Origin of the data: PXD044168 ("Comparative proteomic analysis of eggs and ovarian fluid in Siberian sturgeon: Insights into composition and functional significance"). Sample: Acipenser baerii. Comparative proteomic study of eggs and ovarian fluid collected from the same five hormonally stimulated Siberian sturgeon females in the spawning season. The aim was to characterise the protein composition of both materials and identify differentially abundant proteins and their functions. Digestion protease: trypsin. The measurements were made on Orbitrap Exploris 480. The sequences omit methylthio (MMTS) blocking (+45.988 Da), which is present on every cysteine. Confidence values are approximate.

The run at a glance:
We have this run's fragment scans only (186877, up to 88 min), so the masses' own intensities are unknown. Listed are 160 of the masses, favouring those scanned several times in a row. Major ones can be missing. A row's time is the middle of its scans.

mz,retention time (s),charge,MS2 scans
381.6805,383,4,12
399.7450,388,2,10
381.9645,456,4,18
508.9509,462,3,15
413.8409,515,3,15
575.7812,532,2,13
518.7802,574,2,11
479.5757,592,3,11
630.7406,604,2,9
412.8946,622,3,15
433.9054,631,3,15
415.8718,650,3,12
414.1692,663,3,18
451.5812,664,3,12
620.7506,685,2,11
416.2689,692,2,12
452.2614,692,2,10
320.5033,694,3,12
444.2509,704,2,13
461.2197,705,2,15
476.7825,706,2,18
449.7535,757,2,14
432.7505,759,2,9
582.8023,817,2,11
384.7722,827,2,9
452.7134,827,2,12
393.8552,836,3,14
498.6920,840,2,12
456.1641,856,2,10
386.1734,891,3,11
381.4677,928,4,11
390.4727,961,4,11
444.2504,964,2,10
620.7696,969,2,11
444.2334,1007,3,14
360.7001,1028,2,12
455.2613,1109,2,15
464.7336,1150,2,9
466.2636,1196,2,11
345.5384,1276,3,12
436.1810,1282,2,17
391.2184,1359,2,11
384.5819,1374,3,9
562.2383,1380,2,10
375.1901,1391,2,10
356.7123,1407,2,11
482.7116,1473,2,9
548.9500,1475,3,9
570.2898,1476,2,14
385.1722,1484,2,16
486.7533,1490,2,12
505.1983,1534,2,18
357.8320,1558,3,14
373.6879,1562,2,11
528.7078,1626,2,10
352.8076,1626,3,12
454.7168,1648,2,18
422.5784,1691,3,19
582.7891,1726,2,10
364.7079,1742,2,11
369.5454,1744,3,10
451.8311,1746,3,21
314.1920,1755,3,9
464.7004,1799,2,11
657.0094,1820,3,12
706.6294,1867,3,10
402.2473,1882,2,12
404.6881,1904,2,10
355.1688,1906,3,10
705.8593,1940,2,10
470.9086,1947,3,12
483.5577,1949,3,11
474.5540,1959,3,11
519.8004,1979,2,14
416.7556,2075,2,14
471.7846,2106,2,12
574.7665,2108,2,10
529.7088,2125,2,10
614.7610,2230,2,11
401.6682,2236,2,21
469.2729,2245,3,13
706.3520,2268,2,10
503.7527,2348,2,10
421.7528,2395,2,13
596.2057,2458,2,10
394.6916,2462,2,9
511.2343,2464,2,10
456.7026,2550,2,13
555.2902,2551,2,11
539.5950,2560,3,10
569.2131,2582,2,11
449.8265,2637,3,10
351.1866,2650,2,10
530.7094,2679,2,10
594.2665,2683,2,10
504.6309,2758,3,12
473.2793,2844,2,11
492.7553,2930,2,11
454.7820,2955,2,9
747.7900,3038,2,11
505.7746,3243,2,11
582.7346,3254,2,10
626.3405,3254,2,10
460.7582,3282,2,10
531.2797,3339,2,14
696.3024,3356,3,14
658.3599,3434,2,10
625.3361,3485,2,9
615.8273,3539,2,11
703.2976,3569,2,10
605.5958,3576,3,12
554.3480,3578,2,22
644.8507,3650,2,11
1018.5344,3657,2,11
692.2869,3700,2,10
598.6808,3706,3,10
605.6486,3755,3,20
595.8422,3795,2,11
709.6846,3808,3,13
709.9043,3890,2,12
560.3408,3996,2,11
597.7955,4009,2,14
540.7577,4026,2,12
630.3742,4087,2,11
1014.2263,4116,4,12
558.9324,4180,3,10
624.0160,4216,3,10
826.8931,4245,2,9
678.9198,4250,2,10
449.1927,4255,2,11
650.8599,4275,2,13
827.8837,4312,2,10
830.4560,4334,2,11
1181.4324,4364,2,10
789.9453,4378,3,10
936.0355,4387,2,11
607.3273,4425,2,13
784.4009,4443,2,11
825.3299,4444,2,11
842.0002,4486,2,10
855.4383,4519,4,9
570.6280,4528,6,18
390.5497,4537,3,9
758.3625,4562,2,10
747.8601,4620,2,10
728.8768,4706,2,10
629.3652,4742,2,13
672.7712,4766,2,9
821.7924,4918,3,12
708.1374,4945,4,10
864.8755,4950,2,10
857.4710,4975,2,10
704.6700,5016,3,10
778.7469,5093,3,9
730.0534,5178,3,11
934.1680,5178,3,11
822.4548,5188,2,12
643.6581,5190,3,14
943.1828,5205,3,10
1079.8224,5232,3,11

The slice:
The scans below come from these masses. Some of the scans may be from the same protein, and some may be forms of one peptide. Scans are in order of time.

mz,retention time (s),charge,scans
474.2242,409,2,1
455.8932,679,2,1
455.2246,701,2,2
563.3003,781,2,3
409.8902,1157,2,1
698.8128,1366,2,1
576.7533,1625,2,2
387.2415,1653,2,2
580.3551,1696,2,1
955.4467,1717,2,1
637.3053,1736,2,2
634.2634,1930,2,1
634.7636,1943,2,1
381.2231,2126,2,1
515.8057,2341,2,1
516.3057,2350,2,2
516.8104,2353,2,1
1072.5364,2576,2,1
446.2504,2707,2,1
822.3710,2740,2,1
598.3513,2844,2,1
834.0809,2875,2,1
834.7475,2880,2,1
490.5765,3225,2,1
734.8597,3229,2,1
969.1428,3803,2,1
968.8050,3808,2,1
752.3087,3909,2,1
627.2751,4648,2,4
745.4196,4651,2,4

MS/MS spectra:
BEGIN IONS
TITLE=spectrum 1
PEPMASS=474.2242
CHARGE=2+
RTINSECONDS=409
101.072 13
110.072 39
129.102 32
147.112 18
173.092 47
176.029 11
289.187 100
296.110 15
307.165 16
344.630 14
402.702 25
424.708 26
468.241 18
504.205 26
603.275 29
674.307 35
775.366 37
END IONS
Peptide: TATAVAHCK (almost certain, 99%)
From: Small ribosomal subunit protein uS9 (EOD39_12190, A0A662YT77, Acipenser ruthenus)
Peak identities:
| m/z | ion |
|---|---|
| 110.072 | Imm-H |
| 129.102 | y(1)-H2O |
| 147.112 | y(1) |
| 173.092 | b(2) |
| 296.110 | y(2) |
| 504.205 | y(4) |
| 603.275 | y(5) |
| 674.307 | y(6) |
| 775.366 | y(7) |

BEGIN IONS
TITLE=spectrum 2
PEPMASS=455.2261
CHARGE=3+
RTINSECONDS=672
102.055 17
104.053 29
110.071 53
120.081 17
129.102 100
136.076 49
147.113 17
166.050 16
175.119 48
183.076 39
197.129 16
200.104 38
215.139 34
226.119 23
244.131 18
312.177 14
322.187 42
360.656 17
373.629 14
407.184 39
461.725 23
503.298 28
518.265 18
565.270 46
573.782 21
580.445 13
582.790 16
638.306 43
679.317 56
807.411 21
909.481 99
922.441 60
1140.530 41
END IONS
Peptide: AQEIDKNNEFR (almost certain, 99%)
From: Isovaleryl-CoA dehydrogenase, mitochondrial (AOXY_G20954, A0AAD8G2I0, Acipenser oxyrinchus)
Peak identities:
| m/z | ion |
|---|---|
| 102.055 | Imm-E |
| 120.081 | Imm-F |
| 175.119 | y(1) |
| 183.076 | b(2)-NH3 |
| 200.104 | b(2) |
| 226.119 | y(3)²⁺ |
| 244.131 | internal DK |
| 322.187 | y(2) |
| 461.725 | y(7)²⁺ |
| 518.265 | y(8)²⁺ |
| 565.270 | y(4) |
| 573.782 | y(9)-H2O²⁺ |
| 582.790 | y(9)²⁺ |
| 638.306 | y(10)-NH3²⁺ |
| 679.317 | y(5) |
| 807.411 | y(6) |
| 922.441 | y(7) |

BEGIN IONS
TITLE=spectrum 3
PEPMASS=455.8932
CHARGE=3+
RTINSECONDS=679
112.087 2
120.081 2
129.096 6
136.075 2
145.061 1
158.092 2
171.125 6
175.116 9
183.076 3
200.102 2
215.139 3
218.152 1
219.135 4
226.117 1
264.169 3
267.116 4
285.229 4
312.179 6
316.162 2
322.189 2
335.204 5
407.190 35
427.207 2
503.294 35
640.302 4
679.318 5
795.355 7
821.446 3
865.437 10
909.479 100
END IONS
Peptide: AQEIDKNNEFR with an M+2 precursor (highly likely, 90%)
From: Isovaleryl-CoA dehydrogenase, mitochondrial (AOXY_G20954, A0AAD8G2I0, Acipenser oxyrinchus)
Peak identities:
| m/z | ion |
|---|---|
| 112.087 | Imm-R-NH3 |
| 120.081 | Imm-F |
| 158.092 | y(1)-NH3 |
| 175.116 | y(1) |
| 183.076 | b(2)-NH3 |
| 200.102 | b(2) |
| 226.117 | y(3)²⁺ |
| 322.189 | y(2) |
| 679.318 | y(5) |

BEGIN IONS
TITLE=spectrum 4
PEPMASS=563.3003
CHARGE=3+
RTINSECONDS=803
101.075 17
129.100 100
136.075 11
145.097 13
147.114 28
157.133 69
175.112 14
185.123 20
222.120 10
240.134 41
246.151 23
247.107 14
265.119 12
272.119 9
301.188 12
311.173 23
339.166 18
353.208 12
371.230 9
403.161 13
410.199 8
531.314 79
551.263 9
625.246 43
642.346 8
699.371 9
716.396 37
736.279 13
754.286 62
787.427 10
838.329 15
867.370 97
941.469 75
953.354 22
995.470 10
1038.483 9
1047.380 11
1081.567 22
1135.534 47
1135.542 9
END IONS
Peptide: TATAVAHCKRGN(+0.98)GLIK with an M+1 precursor (less likely, 35%)
From: Small ribosomal subunit protein uS9 (EOD39_12190, A0A662YT77, Acipenser ruthenus), if the peptide is right
Peak identities:
| m/z | ion |
|---|---|
| 145.097 | a(2) |
| 147.114 | y(1) |

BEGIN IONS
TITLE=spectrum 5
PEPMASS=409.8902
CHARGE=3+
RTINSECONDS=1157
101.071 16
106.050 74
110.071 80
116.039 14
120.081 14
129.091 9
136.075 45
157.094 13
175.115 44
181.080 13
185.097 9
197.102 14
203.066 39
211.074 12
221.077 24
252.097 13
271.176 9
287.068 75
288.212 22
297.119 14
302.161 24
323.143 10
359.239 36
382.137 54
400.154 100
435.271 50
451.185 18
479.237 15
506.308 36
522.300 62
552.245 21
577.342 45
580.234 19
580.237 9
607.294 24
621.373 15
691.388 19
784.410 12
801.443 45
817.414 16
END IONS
Peptide: GGGHVAQVYAIR (highly likely, 90%)
From: Small ribosomal subunit protein uS9 (EOD39_12190, A0A662YT77, Acipenser ruthenus)
Peak identities:
| m/z | ion |
|---|---|
| 101.071 | Imm-Q |
| 110.071 | Imm-H |
| 136.075 | Imm-Y |
| 271.176 | y(2)-NH3 |
| 359.239 | y(3) |
| 479.237 | b(6) |
| 522.300 | y(4) |
| 607.294 | b(7) |
| 621.373 | y(5) |

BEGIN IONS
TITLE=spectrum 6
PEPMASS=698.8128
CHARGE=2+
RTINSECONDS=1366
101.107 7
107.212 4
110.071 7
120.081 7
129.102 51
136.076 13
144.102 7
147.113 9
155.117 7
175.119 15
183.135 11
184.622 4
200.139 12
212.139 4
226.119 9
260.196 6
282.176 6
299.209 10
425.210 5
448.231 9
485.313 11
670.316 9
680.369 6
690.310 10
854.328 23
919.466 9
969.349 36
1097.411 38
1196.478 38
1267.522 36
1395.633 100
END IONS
Peptide: KAVQDCQESWR with an M+1 precursor (almost certain, 99%)
From: 6-phosphogluconate dehydrogenase, decarboxylating (PGD, A0AAD8FU28, Acipenser oxyrinchus)
Peak identities:
| m/z | ion |
|---|---|
| 101.107 | a(1) |
| 175.119 | y(1) |
| 200.139 | b(2) |
| 282.176 | b(3)-NH3 |
| 299.209 | b(3) |
| 448.231 | y(3) |
| 854.328 | y(6) |
| 969.349 | y(7) |
| 1097.411 | y(8) |
| 1196.478 | y(9) |
| 1267.522 | y(10) |

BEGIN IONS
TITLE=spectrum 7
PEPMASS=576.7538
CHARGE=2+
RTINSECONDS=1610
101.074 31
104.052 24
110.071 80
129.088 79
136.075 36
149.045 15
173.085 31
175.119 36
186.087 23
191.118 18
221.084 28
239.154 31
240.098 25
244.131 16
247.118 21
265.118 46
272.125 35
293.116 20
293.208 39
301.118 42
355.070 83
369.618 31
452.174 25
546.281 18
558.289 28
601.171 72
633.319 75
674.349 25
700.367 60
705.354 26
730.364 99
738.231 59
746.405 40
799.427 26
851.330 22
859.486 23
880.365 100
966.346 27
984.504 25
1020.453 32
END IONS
Peptide: NGVCPSHFSR with an M+3 precursor (more likely than not, 65%); else N(+0.98)GVCPSHFSR with an M+2 precursor (less likely, 10%)
The extra dalton could be deamidation or an isotope peak.
From: Small ribosomal subunit protein eS19 (RPS19, A0AAD8CJZ6, Acipenser oxyrinchus), if the peptide is right
Peak identities, assuming the first:
| m/z | ion |
|---|---|
| 110.071 | Imm-H |
| 175.119 | y(1) |
| 546.281 | y(4) |
| 633.319 | y(5) |
| 730.364 | y(6) |

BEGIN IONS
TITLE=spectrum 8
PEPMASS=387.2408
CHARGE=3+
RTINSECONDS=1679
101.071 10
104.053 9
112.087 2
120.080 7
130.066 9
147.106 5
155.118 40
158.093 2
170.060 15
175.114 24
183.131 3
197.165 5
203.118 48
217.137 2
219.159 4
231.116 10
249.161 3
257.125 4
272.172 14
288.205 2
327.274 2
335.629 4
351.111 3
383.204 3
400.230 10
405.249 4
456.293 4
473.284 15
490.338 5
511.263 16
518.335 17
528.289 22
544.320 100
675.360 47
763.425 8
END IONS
Peptide: KLYLIQQPR with an M+1 precursor (almost certain, 99%)
From: Death-associated protein-like 1-B (EOD39_6880, A0A444U8Q3, Acipenser ruthenus)
Peak identities:
| m/z | ion |
|---|---|
| 101.071 | Imm-Q |
| 112.087 | Imm-R-NH3 |
| 158.093 | y(1)-NH3 |
| 272.172 | y(2) |
| 383.204 | y(3)-NH3 |
| 400.230 | y(3) |
| 405.249 | b(3) |
| 490.338 | a(4) |
| 511.263 | y(4)-NH3 |
| 518.335 | b(4) |
| 528.289 | y(4) |

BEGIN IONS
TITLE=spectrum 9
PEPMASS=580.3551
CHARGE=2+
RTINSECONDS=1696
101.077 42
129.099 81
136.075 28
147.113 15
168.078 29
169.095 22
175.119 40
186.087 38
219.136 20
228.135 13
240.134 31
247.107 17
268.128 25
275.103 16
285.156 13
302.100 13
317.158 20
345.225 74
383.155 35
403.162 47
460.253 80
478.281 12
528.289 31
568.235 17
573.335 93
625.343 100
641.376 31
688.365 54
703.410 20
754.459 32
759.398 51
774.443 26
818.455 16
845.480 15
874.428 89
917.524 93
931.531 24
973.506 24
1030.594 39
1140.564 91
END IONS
Peptide: KLYLIQQPR with an M+1 precursor (almost certain, 99%)
From: Death-associated protein-like 1-B (EOD39_6880, A0A444U8Q3, Acipenser ruthenus)
Peak identities:
| m/z | ion |
|---|---|
| 136.075 | Imm-Y |
| 175.119 | y(1) |
| 528.289 | y(4) |
| 641.376 | y(5) |
| 754.459 | y(6) |
| 917.524 | y(7) |
| 1030.594 | y(8) |

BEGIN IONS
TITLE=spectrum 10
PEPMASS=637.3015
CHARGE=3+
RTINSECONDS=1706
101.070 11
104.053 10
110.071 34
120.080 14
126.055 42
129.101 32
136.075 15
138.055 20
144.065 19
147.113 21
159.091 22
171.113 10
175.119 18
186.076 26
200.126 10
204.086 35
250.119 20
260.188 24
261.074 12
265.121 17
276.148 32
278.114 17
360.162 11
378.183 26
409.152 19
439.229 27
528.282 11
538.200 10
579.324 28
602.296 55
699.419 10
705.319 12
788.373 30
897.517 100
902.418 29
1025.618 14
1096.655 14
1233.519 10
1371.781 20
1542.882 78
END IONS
Peptide: HKELAPSDENWYYTR with an M+1 precursor (almost certain, 99%)
From: Small ribosomal subunit protein eS19 (RPS19, A0AAD8CJZ6, Acipenser oxyrinchus)
Peak identities:
| m/z | ion |
|---|---|
| 110.071 | Imm-H |
| 136.075 | Imm-Y |
| 159.091 | Imm-W |
| 175.119 | y(1) |
| 378.183 | b(3)-NH3 |
| 439.229 | y(3) |
| 579.324 | b(5) |
| 602.296 | y(4) |
| 788.373 | y(5) |
| 902.418 | y(6) |
| 1233.519 | y(9) |

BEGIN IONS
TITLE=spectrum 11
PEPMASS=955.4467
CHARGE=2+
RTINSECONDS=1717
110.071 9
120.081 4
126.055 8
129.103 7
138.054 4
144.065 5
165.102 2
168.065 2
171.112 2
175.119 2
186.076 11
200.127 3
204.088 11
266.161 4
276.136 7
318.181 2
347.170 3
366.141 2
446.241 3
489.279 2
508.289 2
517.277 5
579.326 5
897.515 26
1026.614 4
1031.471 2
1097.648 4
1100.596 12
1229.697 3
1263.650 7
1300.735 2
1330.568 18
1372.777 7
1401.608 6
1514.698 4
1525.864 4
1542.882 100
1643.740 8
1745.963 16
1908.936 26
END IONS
Peptide: HKELAPSDENWYYTR with an M+1 precursor (highly likely, 90%)
From: Small ribosomal subunit protein eS19 (RPS19, A0AAD8CJZ6, Acipenser oxyrinchus)
Peak identities:
| m/z | ion |
|---|---|
| 110.071 | Imm-H |
| 175.119 | y(1) |
| 266.161 | b(2) |
| 508.289 | b(4) |
| 579.326 | b(5) |
| 1330.568 | y(10) |
| 1401.608 | y(11) |
| 1514.698 | y(12) |
| 1643.740 | y(13) |

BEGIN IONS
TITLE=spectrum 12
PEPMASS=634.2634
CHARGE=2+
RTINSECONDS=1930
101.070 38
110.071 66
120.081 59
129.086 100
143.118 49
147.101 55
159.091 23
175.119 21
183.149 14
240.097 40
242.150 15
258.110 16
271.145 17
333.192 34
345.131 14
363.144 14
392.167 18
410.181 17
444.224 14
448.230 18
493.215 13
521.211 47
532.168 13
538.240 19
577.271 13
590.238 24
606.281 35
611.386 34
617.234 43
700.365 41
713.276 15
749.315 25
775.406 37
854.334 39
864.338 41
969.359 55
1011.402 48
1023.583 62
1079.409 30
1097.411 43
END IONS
Peptide: AVQDCQESWR (almost certain, 99%)
From: 6-phosphogluconate dehydrogenase, decarboxylating (PGD, A0AAD8FU28, Acipenser oxyrinchus)
Peak identities:
| m/z | ion |
|---|---|
| 101.070 | Imm-Q |
| 143.118 | a(2) |
| 159.091 | Imm-W |
| 175.119 | y(1) |
| 448.230 | y(3) |
| 577.271 | y(4) |
| 590.238 | y(9)-NH3²⁺ |
| 854.334 | y(6) |
| 969.359 | y(7) |
| 1079.409 | y(8)-H2O |
| 1097.411 | y(8) |

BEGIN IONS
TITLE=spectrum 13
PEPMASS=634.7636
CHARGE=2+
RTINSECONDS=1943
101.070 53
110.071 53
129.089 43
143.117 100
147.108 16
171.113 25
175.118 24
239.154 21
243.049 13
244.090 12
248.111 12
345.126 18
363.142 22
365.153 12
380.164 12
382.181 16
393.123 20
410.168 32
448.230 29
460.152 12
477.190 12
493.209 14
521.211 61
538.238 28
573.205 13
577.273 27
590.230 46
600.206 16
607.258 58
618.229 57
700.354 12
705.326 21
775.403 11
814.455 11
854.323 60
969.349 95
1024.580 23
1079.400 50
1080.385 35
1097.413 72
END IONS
Peptide: AVQDCQESWR with an M+1 precursor (almost certain, 99%)
From: 6-phosphogluconate dehydrogenase, decarboxylating (PGD, A0AAD8FU28, Acipenser oxyrinchus)
Peak identities:
| m/z | ion |
|---|---|
| 101.070 | Imm-Q |
| 143.117 | a(2) |
| 171.113 | b(2) |
| 175.118 | y(1) |
| 244.090 | internal QD |
| 448.230 | y(3) |
| 577.273 | y(4) |
| 590.230 | y(9)-NH3²⁺ |
| 705.326 | y(5) |
| 854.323 | y(6) |
| 969.349 | y(7) |
| 1079.400 | y(8)-H2O |
| 1080.385 | y(8)-NH3 |
| 1097.413 | y(8) |

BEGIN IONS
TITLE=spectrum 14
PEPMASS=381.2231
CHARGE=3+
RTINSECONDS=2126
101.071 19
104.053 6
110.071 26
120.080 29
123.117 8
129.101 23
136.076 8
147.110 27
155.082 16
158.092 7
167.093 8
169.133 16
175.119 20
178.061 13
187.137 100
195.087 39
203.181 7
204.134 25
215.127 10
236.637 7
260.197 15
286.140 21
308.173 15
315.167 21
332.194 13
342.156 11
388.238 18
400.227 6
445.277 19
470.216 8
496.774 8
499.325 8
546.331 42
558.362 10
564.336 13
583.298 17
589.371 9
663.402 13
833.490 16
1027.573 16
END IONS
Peptide: IGHFQLLQGK with an M+1 precursor (almost certain, 99%)
From: Isovaleryl-CoA dehydrogenase, mitochondrial (AOXY_G20954, A0AAD8G2I0, Acipenser oxyrinchus)
Peak identities:
| m/z | ion |
|---|---|
| 101.071 | Imm-Q |
| 110.071 | Imm-H |
| 120.080 | Imm-F |
| 129.101 | y(1)-H2O |
| 147.110 | y(1) |
| 204.134 | y(2) |
| 308.173 | b(3) |
| 315.167 | y(3)-NH3 |
| 332.194 | y(3) |
| 342.156 | internal GHF |
| 445.277 | y(4) |
| 470.216 | internal GHFQ |
| 558.362 | y(5) |
| 583.298 | b(5) |
| 833.490 | y(7) |
| 1027.573 | y(9) |

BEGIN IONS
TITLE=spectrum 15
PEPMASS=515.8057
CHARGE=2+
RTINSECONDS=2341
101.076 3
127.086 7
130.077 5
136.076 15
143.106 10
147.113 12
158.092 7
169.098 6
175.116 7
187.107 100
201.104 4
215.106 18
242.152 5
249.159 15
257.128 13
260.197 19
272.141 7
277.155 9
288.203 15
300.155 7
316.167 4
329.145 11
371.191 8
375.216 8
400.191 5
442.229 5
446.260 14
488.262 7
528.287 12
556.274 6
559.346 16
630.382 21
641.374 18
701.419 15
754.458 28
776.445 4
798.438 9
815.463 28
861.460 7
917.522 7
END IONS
Peptide: LYLIQQPR (highly likely, 95%)
From: Death-associated protein-like 1-B (EOD39_6880, A0A444U8Q3, Acipenser ruthenus)
Peak identities:
| m/z | ion |
|---|---|
| 136.076 | Imm-Y |
| 158.092 | y(1)-NH3 |
| 249.159 | a(2) |
| 277.155 | b(2) |
| 528.287 | y(4) |
| 641.374 | y(5) |
| 754.458 | y(6) |
| 917.522 | y(7) |

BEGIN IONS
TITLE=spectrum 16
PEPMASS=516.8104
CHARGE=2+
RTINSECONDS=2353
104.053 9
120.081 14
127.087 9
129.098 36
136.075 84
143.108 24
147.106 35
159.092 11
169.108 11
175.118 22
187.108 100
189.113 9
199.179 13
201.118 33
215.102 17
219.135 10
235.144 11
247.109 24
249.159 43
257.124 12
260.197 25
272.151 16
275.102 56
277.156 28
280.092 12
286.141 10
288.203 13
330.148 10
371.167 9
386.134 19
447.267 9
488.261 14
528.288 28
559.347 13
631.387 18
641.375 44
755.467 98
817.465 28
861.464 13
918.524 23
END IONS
Peptide: LYLIQQPR with an M+2 precursor (almost certain, 98%)
From: Death-associated protein-like 1-B (EOD39_6880, A0A444U8Q3, Acipenser ruthenus)
Peak identities:
| m/z | ion |
|---|---|
| 136.075 | Imm-Y |
| 175.118 | y(1) |
| 249.159 | a(2) |
| 277.156 | b(2) |
| 528.288 | y(4) |
| 631.387 | b(5) |
| 641.375 | y(5) |

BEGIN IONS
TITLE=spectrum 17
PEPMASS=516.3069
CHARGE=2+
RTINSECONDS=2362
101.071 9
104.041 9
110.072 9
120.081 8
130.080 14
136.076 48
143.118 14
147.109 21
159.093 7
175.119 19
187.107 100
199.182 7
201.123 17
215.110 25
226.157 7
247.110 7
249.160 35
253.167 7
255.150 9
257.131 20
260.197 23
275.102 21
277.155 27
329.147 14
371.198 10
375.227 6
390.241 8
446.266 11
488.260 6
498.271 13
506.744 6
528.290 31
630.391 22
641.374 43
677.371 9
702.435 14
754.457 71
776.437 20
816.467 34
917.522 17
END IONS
Peptide: LYLIQQPR with an M+1 precursor (almost certain, 99%)
From: Death-associated protein-like 1-B (EOD39_6880, A0A444U8Q3, Acipenser ruthenus)
Peak identities:
| m/z | ion |
|---|---|
| 101.071 | Imm-Q |
| 136.076 | Imm-Y |
| 175.119 | y(1) |
| 249.160 | a(2) |
| 255.150 | y(2)-NH3 |
| 277.155 | b(2) |
| 390.241 | b(3) |
| 528.290 | y(4) |
| 641.374 | y(5) |
| 754.457 | y(6) |
| 917.522 | y(7) |

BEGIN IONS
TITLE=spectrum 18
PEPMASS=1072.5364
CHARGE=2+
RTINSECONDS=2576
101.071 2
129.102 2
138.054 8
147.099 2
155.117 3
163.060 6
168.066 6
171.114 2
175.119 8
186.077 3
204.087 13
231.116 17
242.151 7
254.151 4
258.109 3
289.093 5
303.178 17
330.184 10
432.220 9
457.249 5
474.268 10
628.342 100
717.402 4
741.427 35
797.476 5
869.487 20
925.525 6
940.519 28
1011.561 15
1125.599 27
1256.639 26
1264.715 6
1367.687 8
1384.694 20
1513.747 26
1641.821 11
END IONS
Peptide: VMVATQEQMNAAQLPVEQR with an M+1 precursor (almost certain, 99%)
From: NADH dehydrogenase [ubiquinone] 1 beta subcomplex subunit 7 (NDUFB7, A0AAD8FU29, Acipenser oxyrinchus)
Peak identities:
| m/z | ion |
|---|---|
| 101.071 | Imm-Q |
| 171.114 | internal VA |
| 175.119 | y(1) |
| 231.116 | b(2) |
| 242.151 | internal QL |
| 258.109 | internal QE |
| 303.178 | y(2) |
| 330.184 | b(3) |
| 432.220 | y(3) |
| 628.342 | y(5) |
| 741.427 | y(6) |
| 869.487 | y(7) |
| 940.519 | y(8) |
| 1011.561 | y(9) |
| 1125.599 | y(10) |
| 1256.639 | y(11) |
| 1367.687 | y(12)-NH3 |
| 1384.694 | y(12) |
| 1513.747 | y(13) |
| 1641.821 | y(14) |

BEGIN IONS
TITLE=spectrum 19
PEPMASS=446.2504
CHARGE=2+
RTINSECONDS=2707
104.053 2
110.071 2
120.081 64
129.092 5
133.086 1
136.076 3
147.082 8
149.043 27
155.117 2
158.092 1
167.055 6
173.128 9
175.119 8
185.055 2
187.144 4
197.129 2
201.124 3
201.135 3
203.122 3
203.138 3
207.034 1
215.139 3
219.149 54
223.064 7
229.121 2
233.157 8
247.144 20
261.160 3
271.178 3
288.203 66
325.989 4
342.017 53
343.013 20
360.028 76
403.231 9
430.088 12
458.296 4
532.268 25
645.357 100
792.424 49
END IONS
Peptide: VFLEDIR (almost certain, 99%)
From: 6-phosphogluconate dehydrogenase, decarboxylating (PGD, A0AAD8FU28, Acipenser oxyrinchus)
Peak identities:
| m/z | ion |
|---|---|
| 120.081 | Imm-F |
| 158.092 | y(1)-NH3 |
| 175.119 | y(1) |
| 219.149 | a(2) |
| 247.144 | b(2) |
| 261.160 | internal FL |
| 271.178 | y(2)-NH3 |
| 288.203 | y(2) |
| 403.231 | y(3) |
| 532.268 | y(4) |
| 645.357 | y(5) |
| 792.424 | y(6) |

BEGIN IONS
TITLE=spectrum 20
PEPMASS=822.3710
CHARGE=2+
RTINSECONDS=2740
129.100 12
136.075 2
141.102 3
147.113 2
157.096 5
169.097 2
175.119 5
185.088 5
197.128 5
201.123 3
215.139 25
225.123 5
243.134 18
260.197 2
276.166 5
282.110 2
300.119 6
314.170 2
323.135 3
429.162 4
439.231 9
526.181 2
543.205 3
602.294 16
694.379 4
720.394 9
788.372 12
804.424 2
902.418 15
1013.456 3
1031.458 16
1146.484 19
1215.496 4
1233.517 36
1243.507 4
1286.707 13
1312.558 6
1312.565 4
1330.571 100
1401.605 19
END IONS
Peptide: ELAPSDENWYYTR (almost certain, 99%)
From: Small ribosomal subunit protein eS19 (RPS19, A0AAD8CJZ6, Acipenser oxyrinchus)
Peak identities:
| m/z | ion |
|---|---|
| 136.075 | Imm-Y |
| 141.102 | internal AP-CO |
| 169.097 | internal AP |
| 175.119 | y(1) |
| 215.139 | a(2) |
| 225.123 | b(2)-H2O |
| 243.134 | b(2) |
| 276.166 | y(2) |
| 282.110 | internal PSD-H2O |
| 300.119 | internal PSD |
| 314.170 | b(3) |
| 429.162 | internal PSDE |
| 439.231 | y(3) |
| 543.205 | internal PSDEN |
| 602.294 | y(4) |
| 788.372 | y(5) |
| 902.418 | y(6) |
| 1013.456 | y(7)-H2O |
| 1031.458 | y(7) |
| 1146.484 | y(8) |
| 1215.496 | y(9)-H2O |
| 1233.517 | y(9) |
| 1312.558 | y(10)-H2O |
| 1330.571 | y(10) |
| 1401.605 | y(11) |

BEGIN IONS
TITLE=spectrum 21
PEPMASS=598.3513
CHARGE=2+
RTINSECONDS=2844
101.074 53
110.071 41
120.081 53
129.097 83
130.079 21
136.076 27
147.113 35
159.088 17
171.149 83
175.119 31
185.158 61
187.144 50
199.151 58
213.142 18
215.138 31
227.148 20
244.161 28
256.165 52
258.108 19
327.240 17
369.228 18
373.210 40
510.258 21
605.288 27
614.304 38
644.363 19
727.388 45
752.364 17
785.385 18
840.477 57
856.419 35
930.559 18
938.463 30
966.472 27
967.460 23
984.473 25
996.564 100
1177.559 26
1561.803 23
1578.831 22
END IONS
Peptide: VVGVLLGSWHK with an M+1 precursor (almost certain, 99%)
From: 26S proteasome non-ATPase regulatory subunit 7 (EOD39_3097, A0A444TWJ7, Acipenser ruthenus)
Peak identities:
| m/z | ion |
|---|---|
| 110.071 | Imm-H |
| 147.113 | y(1) |
| 171.149 | a(2) |
| 256.165 | b(3) |
| 614.304 | y(5) |
| 727.388 | y(6) |
| 840.477 | y(7) |
| 996.564 | y(9) |

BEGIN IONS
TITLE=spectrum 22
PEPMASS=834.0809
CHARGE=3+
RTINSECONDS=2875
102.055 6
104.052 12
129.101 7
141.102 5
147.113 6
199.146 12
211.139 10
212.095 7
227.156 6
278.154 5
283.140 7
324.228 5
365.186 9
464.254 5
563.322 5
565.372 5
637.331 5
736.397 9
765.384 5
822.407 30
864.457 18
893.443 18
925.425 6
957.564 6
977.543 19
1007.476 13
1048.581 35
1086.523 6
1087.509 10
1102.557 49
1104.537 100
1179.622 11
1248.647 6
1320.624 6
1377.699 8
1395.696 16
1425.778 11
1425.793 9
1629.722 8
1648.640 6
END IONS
Peptide: LLSGEHVGALAMSEPNAGSDVVSMK with an M+1 precursor (almost certain, 99%)
From: Isovaleryl-CoA dehydrogenase, mitochondrial (AOXY_G20954, A0AAD8G2I0, Acipenser oxyrinchus)
Peak identities:
| m/z | ion |
|---|---|
| 102.055 | Imm-E |
| 104.052 | Imm-M |
| 129.101 | y(1)-H2O |
| 147.113 | y(1) |
| 199.146 | internal VV |
| 278.154 | y(2) |
| 283.140 | internal PNA |
| 365.186 | y(3) |
| 464.254 | y(4) |
| 563.322 | y(5) |
| 637.331 | b(6) |
| 736.397 | b(7) |
| 765.384 | y(7) |
| 822.407 | y(8) |
| 864.457 | b(9) |
| 893.443 | y(9) |
| 977.543 | b(10) |
| 1007.476 | y(10) |
| 1048.581 | b(11) |
| 1086.523 | y(11)-H2O |
| 1087.509 | y(11)-NH3 |
| 1104.537 | y(11) |
| 1179.622 | b(12) |
| 1248.647 | b(13)-H2O |
| 1320.624 | y(13) |
| 1395.696 | b(14) |

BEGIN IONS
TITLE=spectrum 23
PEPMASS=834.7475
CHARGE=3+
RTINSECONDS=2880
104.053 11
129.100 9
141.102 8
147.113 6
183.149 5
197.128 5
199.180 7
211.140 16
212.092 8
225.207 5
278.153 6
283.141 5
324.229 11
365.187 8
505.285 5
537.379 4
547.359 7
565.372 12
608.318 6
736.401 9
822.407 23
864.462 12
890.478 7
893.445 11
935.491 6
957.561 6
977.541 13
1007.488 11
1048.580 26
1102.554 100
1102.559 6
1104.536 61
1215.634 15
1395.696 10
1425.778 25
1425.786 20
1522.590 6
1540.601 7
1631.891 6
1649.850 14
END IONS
Peptide: LLSGEHVGALAMSEPNAGSDVVSMK with an M+3 precursor (highly likely, 90%)
From: Isovaleryl-CoA dehydrogenase, mitochondrial (AOXY_G20954, A0AAD8G2I0, Acipenser oxyrinchus)
Peak identities:
| m/z | ion |
|---|---|
| 104.053 | Imm-M |
| 147.113 | y(1) |
| 199.180 | a(2) |
| 278.153 | y(2) |
| 283.141 | internal PNA |
| 365.187 | y(3) |
| 736.401 | b(7) |
| 822.407 | y(8) |
| 864.462 | b(9) |
| 893.445 | y(9) |
| 977.541 | b(10) |
| 1007.488 | y(10) |
| 1048.580 | b(11) |
| 1102.554 | b(23)-H2O²⁺ |
| 1104.536 | y(11) |
| 1395.696 | b(14) |

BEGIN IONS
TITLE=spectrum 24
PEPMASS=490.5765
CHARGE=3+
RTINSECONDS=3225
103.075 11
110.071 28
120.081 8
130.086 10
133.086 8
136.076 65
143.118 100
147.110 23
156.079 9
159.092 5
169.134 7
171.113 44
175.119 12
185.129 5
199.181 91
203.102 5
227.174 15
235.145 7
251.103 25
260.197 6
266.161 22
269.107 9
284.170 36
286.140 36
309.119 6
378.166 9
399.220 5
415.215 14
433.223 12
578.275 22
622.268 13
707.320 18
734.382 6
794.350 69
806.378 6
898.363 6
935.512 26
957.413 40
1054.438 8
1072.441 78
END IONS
Peptide: LLGLDYSEYMHK with an M+1 precursor (almost certain, 99%)
From: Sterol 24-C-methyltransferase (EOD39_21269, A0A444UT54, Acipenser ruthenus)
Peak identities:
| m/z | ion |
|---|---|
| 110.071 | Imm-H |
| 130.086 | y(1)-NH3 |
| 136.076 | Imm-Y |
| 143.118 | internal LG-CO |
| 147.110 | y(1) |
| 171.113 | internal LG |
| 199.181 | a(2) |
| 227.174 | b(2) |
| 251.103 | internal YS |
| 266.161 | y(2)-H2O |
| 269.107 | internal MH |
| 284.170 | y(2) |
| 286.140 | internal GLD |
| 399.220 | internal LGLD |
| 415.215 | y(3) |
| 578.275 | y(4) |
| 707.320 | y(5) |
| 794.350 | y(6) |
| 957.413 | y(7) |
| 1054.438 | y(8)-H2O |
| 1072.441 | y(8) |

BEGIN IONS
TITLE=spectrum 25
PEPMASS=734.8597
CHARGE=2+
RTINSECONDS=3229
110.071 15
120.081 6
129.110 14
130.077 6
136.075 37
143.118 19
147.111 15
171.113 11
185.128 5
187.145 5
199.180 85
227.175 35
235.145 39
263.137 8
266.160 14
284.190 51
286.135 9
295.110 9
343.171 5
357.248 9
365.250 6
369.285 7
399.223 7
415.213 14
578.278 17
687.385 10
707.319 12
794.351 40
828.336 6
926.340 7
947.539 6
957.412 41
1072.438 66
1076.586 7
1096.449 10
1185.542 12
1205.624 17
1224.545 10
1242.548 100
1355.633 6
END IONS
Peptide: LLGLDYSEYMHK (almost certain, 99%)
From: Sterol 24-C-methyltransferase (EOD39_21269, A0A444UT54, Acipenser ruthenus)
Peak identities:
| m/z | ion |
|---|---|
| 110.071 | Imm-H |
| 136.075 | Imm-Y |
| 143.118 | internal LG-CO |
| 147.111 | y(1) |
| 171.113 | internal LG |
| 199.180 | a(2) |
| 227.175 | b(2) |
| 266.160 | y(2)-H2O |
| 295.110 | internal YM |
| 399.223 | internal LGLD |
| 415.213 | y(3) |
| 578.278 | y(4) |
| 707.319 | y(5) |
| 794.351 | y(6) |
| 957.412 | y(7) |
| 1072.438 | y(8) |
| 1185.542 | b(10) |
| 1224.545 | y(10)-H2O |
| 1242.548 | y(10) |
| 1355.633 | y(11) |

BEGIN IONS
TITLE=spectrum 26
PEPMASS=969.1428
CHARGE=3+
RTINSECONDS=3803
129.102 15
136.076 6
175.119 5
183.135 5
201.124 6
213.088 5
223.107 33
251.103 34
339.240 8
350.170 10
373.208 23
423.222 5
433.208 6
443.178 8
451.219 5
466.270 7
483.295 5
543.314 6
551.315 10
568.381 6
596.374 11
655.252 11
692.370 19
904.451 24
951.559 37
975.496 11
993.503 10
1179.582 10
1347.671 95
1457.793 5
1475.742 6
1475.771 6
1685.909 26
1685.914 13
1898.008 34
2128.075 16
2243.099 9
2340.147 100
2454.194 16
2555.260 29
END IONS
Peptide: SYVTNPDTEPDPLKPAGFAPDLGFAER with an M+1 precursor (almost certain, 98%)
From: NADH dehydrogenase [ubiquinone] 1 beta subcomplex subunit 7 (NDUFB7, A0AAD8FU29, Acipenser oxyrinchus)
Peak identities:
| m/z | ion |
|---|---|
| 136.076 | Imm-Y |
| 175.119 | y(1) |
| 201.124 | internal VT |
| 213.088 | internal PD |
| 223.107 | a(2) |
| 251.103 | b(2) |
| 339.240 | internal PLK |
| 350.170 | b(3) |
| 423.222 | a(4) |
| 433.208 | b(4)-H2O |
| 443.178 | internal PDTE |
| 451.219 | b(4) |
| 551.315 | internal PDPLK |
| 692.370 | y(6) |
| 904.451 | y(8) |
| 975.496 | y(9) |
| 1179.582 | y(11) |
| 1347.671 | y(13) |
| 1475.771 | y(14) |
| 1685.909 | y(16) |
| 1898.008 | y(18) |
| 2128.075 | y(20) |
| 2243.099 | y(21) |
| 2340.147 | y(22) |
| 2454.194 | y(23) |
| 2555.260 | y(24) |

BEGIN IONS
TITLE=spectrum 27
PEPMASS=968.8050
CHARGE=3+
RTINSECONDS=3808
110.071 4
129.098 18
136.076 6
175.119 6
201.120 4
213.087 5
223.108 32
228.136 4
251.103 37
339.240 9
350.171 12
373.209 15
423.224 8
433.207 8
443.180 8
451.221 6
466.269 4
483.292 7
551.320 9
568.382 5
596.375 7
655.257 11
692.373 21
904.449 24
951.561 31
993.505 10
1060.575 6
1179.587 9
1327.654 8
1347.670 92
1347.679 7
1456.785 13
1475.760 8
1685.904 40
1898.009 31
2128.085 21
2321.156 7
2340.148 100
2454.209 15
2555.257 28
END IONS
Peptide: SYVTNPDTEPDPLKPAGFAPDLGFAER (almost certain, 99%)
From: NADH dehydrogenase [ubiquinone] 1 beta subcomplex subunit 7 (NDUFB7, A0AAD8FU29, Acipenser oxyrinchus)
Peak identities:
| m/z | ion |
|---|---|
| 136.076 | Imm-Y |
| 175.119 | y(1) |
| 213.087 | internal PD |
| 223.108 | a(2) |
| 251.103 | b(2) |
| 339.240 | internal PLK |
| 350.171 | b(3) |
| 423.224 | a(4) |
| 433.207 | b(4)-H2O |
| 443.180 | internal PDTE |
| 451.221 | b(4) |
| 551.320 | internal PDPLK |
| 655.257 | internal PDTEPD |
| 692.373 | y(6) |
| 904.449 | y(8) |
| 1179.587 | y(11) |
| 1327.654 | y(25)²⁺ |
| 1347.670 | y(13) |
| 1475.760 | y(14) |
| 1685.904 | y(16) |
| 1898.009 | y(18) |
| 2128.085 | y(20) |
| 2340.148 | y(22) |
| 2454.209 | y(23) |
| 2555.257 | y(24) |

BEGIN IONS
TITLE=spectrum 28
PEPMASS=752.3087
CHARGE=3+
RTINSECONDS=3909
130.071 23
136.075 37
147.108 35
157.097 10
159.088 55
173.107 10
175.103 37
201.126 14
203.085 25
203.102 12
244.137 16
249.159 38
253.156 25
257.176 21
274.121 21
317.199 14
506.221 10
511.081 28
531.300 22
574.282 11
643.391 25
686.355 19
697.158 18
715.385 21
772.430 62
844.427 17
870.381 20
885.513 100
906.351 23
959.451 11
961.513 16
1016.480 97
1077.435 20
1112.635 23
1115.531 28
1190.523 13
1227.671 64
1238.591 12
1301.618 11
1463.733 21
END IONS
Peptide: VGTGEPCCDWVGDEGAGHFVK (highly likely, 90%)
From: 6-phosphogluconate dehydrogenase, decarboxylating (PGD, A0AAD8FU28, Acipenser oxyrinchus)
Peak identities:
| m/z | ion |
|---|---|
| 157.097 | b(2) |
| 159.088 | Imm-W |
| 511.081 | internal PCCD |
| 697.158 | internal PCCDW |
| 715.385 | y(7) |
| 844.427 | y(8) |
| 906.351 | y(16)²⁺ |
| 959.451 | y(9) |
| 1016.480 | y(10) |
| 1115.531 | y(11) |
| 1301.618 | y(12) |

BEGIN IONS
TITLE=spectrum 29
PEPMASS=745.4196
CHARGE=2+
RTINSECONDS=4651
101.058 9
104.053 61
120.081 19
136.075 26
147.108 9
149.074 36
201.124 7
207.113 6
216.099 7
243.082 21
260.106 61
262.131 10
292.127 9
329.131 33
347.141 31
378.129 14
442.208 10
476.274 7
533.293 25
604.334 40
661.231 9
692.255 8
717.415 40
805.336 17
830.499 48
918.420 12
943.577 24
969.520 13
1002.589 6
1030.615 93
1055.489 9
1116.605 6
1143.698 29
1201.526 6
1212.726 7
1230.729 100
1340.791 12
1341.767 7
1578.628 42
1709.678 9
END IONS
Peptide: MQSISILLAGTLDK (almost certain, 99%)
From: Death-associated protein-like 1-B (EOD39_6880, A0A444U8Q3, Acipenser ruthenus)
Peak identities:
| m/z | ion |
|---|---|
| 104.053 | Imm-M |
| 201.124 | internal SI |
| 216.099 | internal QS |
| 243.082 | b(2)-NH3 |
| 260.106 | b(2) |
| 329.131 | b(3)-H2O |
| 347.141 | b(3) |
| 442.208 | b(4)-H2O |
| 476.274 | y(4) |
| 533.293 | y(5) |
| 604.334 | y(6) |
| 717.415 | y(7) |
| 830.499 | y(8) |
| 943.577 | y(9) |
| 1030.615 | y(10) |
| 1143.698 | y(11) |
| 1212.726 | y(12)-H2O |
| 1230.729 | y(12) |
| 1340.791 | y(13)-H2O |
| 1341.767 | y(13)-NH3 |

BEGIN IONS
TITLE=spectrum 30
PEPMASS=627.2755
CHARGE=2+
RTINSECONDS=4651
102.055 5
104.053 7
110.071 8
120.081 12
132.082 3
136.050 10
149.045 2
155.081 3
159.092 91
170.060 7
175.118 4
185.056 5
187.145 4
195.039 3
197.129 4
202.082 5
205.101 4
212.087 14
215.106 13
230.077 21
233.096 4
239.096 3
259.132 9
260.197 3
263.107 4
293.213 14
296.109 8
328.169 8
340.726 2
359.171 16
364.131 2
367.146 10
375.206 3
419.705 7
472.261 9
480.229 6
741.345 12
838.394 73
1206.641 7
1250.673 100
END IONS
Peptide: DNWPNFLACK (almost certain, 99%)
From: NADH dehydrogenase [ubiquinone] 1 beta subcomplex subunit 7 (NDUFB7, A0AAD8FU29, Acipenser oxyrinchus)
Peak identities:
| m/z | ion |
|---|---|
| 120.081 | Imm-F |
| 159.092 | Imm-W |
| 202.082 | a(2) |
| 230.077 | b(2) |
| 296.109 | y(2) |
| 359.171 | internal PNF |
| 367.146 | y(3) |
| 419.705 | y(7)²⁺ |
| 480.229 | y(4) |
| 741.345 | y(6) |
| 838.394 | y(7) |

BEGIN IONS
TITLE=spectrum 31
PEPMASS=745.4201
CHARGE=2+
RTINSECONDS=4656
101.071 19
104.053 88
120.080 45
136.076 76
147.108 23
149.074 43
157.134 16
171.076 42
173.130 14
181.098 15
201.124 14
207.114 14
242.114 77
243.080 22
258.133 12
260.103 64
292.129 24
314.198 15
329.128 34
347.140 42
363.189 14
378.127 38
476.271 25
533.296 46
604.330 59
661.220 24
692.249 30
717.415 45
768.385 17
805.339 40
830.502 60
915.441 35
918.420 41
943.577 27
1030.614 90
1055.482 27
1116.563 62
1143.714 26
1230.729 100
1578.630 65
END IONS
The same precursor as scan 29 and at about the same time. Shared peaks include that scan's y(5), y(6), y(7), y(8), y(9), y(10), y(11) and y(12).
Peptide: MQSISILLAGTLDK (almost certain, 99%)
From: Death-associated protein-like 1-B (EOD39_6880, A0A444U8Q3, Acipenser ruthenus)
Peak identities:
| m/z | ion |
|---|---|
| 101.071 | Imm-Q |
| 104.053 | Imm-M |
| 173.130 | internal SI-CO |
| 201.124 | internal SI |
| 243.080 | b(2)-NH3 |
| 260.103 | b(2) |
| 329.128 | b(3)-H2O |
| 347.140 | b(3) |
| 476.271 | y(4) |
| 533.296 | y(5) |
| 604.330 | y(6) |
| 717.415 | y(7) |
| 830.502 | y(8) |
| 943.577 | y(9) |
| 1030.614 | y(10) |
| 1143.714 | y(11) |
| 1230.729 | y(12) |

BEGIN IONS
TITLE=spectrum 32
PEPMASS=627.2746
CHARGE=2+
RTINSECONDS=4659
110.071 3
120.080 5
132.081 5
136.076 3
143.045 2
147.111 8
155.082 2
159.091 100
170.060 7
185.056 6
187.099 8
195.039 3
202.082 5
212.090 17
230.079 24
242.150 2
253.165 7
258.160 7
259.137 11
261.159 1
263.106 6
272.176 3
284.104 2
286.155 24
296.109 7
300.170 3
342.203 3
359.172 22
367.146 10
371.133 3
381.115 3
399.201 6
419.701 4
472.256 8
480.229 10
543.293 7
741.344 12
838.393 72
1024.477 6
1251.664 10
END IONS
The same precursor as scan 30 and at about the same time. The peaks in common include that scan's b(2), y(2), y(3), y(4), y(6), y(7) and y(7)²⁺.
Peptide: DNWPNFLACK (almost certain, 99%)
From: NADH dehydrogenase [ubiquinone] 1 beta subcomplex subunit 7 (NDUFB7, A0AAD8FU29, Acipenser oxyrinchus)
Peak identities:
| m/z | ion |
|---|---|
| 120.080 | Imm-F |
| 147.111 | y(1) |
| 159.091 | Imm-W |
| 202.082 | a(2) |
| 230.079 | b(2) |
| 261.159 | internal FL |
| 296.109 | y(2) |
| 359.172 | internal PNF |
| 367.146 | y(3) |
| 419.701 | y(7)²⁺ |
| 472.256 | internal PNFL |
| 480.229 | y(4) |
| 543.293 | internal PNFLA |
| 741.344 | y(6) |
| 838.393 | y(7) |
| 1024.477 | y(8) |

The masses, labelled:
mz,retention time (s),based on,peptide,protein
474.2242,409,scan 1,TATAVAHCK,Small ribosomal subunit protein uS9 (A0A662YT77)
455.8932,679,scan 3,AQEIDKNNEFR with an M+2 precursor,"Isovaleryl-CoA dehydrogenase, mitochondrial (A0AAD8G2I0)"
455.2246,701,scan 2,AQEIDKNNEFR,"Isovaleryl-CoA dehydrogenase, mitochondrial (A0AAD8G2I0)"
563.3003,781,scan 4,TATAVAHCKRGN(+0.98)GLIK with an M+1 precursor (only a guess),"Small ribosomal subunit protein uS9 (A0A662YT77), if the peptide is right"
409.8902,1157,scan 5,GGGHVAQVYAIR,Small ribosomal subunit protein uS9 (A0A662YT77)
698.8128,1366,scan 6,KAVQDCQESWR with an M+1 precursor,PGD
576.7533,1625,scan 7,NGVCPSHFSR with an M+3 precursor (uncertain),"RPS19, if the peptide is right"
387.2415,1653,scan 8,KLYLIQQPR with an M+1 precursor,Death-associated protein-like 1-B (A0A444U8Q3)
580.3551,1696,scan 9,KLYLIQQPR with an M+1 precursor,Death-associated protein-like 1-B (A0A444U8Q3)
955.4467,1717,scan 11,HKELAPSDENWYYTR with an M+1 precursor,RPS19
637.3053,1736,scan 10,HKELAPSDENWYYTR with an M+1 precursor,RPS19
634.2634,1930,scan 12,AVQDCQESWR,PGD
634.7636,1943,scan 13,AVQDCQESWR with an M+1 precursor,PGD
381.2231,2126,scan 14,IGHFQLLQGK with an M+1 precursor,"Isovaleryl-CoA dehydrogenase, mitochondrial (A0AAD8G2I0)"
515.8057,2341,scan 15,LYLIQQPR,Death-associated protein-like 1-B (A0A444U8Q3)
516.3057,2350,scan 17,LYLIQQPR with an M+1 precursor,Death-associated protein-like 1-B (A0A444U8Q3)
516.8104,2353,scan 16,LYLIQQPR with an M+2 precursor,Death-associated protein-like 1-B (A0A444U8Q3)
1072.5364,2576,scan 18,VMVATQEQMNAAQLPVEQR with an M+1 precursor,NDUFB7
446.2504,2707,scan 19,VFLEDIR,PGD
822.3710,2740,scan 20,ELAPSDENWYYTR,RPS19
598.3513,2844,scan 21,VVGVLLGSWHK with an M+1 precursor,26S proteasome non-ATPase regulatory subunit 7 (A0A444TWJ7)
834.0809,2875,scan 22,LLSGEHVGALAMSEPNAGSDVVSMK with an M+1 precursor,"Isovaleryl-CoA dehydrogenase, mitochondrial (A0AAD8G2I0)"
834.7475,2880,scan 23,LLSGEHVGALAMSEPNAGSDVVSMK with an M+3 precursor,"Isovaleryl-CoA dehydrogenase, mitochondrial (A0AAD8G2I0)"
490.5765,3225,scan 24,LLGLDYSEYMHK with an M+1 precursor,Sterol 24-C-methyltransferase (A0A444UT54)
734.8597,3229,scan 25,LLGLDYSEYMHK,Sterol 24-C-methyltransferase (A0A444UT54)
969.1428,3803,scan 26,SYVTNPDTEPDPLKPAGFAPDLGFAER with an M+1 precursor,NDUFB7
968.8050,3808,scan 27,SYVTNPDTEPDPLKPAGFAPDLGFAER,NDUFB7
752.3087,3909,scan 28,VGTGEPCCDWVGDEGAGHFVK,PGD
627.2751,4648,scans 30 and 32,DNWPNFLACK,NDUFB7
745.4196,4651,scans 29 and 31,MQSISILLAGTLDK,Death-associated protein-like 1-B (A0A444U8Q3)

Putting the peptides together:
- Scans 1 and 5: 2 peptides of Small ribosomal subunit protein uS9 (EOD39_12190, A0A662YT77, Acipenser ruthenus). These scans cover residues 87-95 and 143-154 of its 215 residues. Scan 4 may belong here too.
- Scans 2, 3, 14, 22 and 23: 3 peptides of Isovaleryl-CoA dehydrogenase, mitochondrial (AOXY_G20954, A0AAD8G2I0, Acipenser oxyrinchus). These scans cover residues 74-84, 162-186 and 323-332 of its 430 residues.
- Scans 6, 12, 13, 19 and 28: 4 peptides of 6-phosphogluconate dehydrogenase, decarboxylating (PGD, A0AAD8FU28, Acipenser oxyrinchus). These scans cover residues 164-184, 318-324 and 397-407 of its 483 residues.
- Scans 8, 9, 15, 16, 17, 29 and 31: 3 peptides of Death-associated protein-like 1-B (EOD39_6880, A0A444U8Q3, Acipenser ruthenus). These scans cover residues 62-75 and 104-112 of its 114 residues.
- Scans 10, 11 and 20: 2 peptides of Small ribosomal subunit protein eS19 (RPS19, A0AAD8CJZ6, Acipenser oxyrinchus). These scans cover residues 42-56 of its 145 residues. Scan 7 may belong here too.
- Scans 18, 26, 27, 30 and 32: 3 peptides of NADH dehydrogenase [ubiquinone] 1 beta subcomplex subunit 7 (NDUFB7, A0AAD8FU29, Acipenser oxyrinchus). These scans cover residues 8-34, 38-56 and 72-81 of its 121 residues.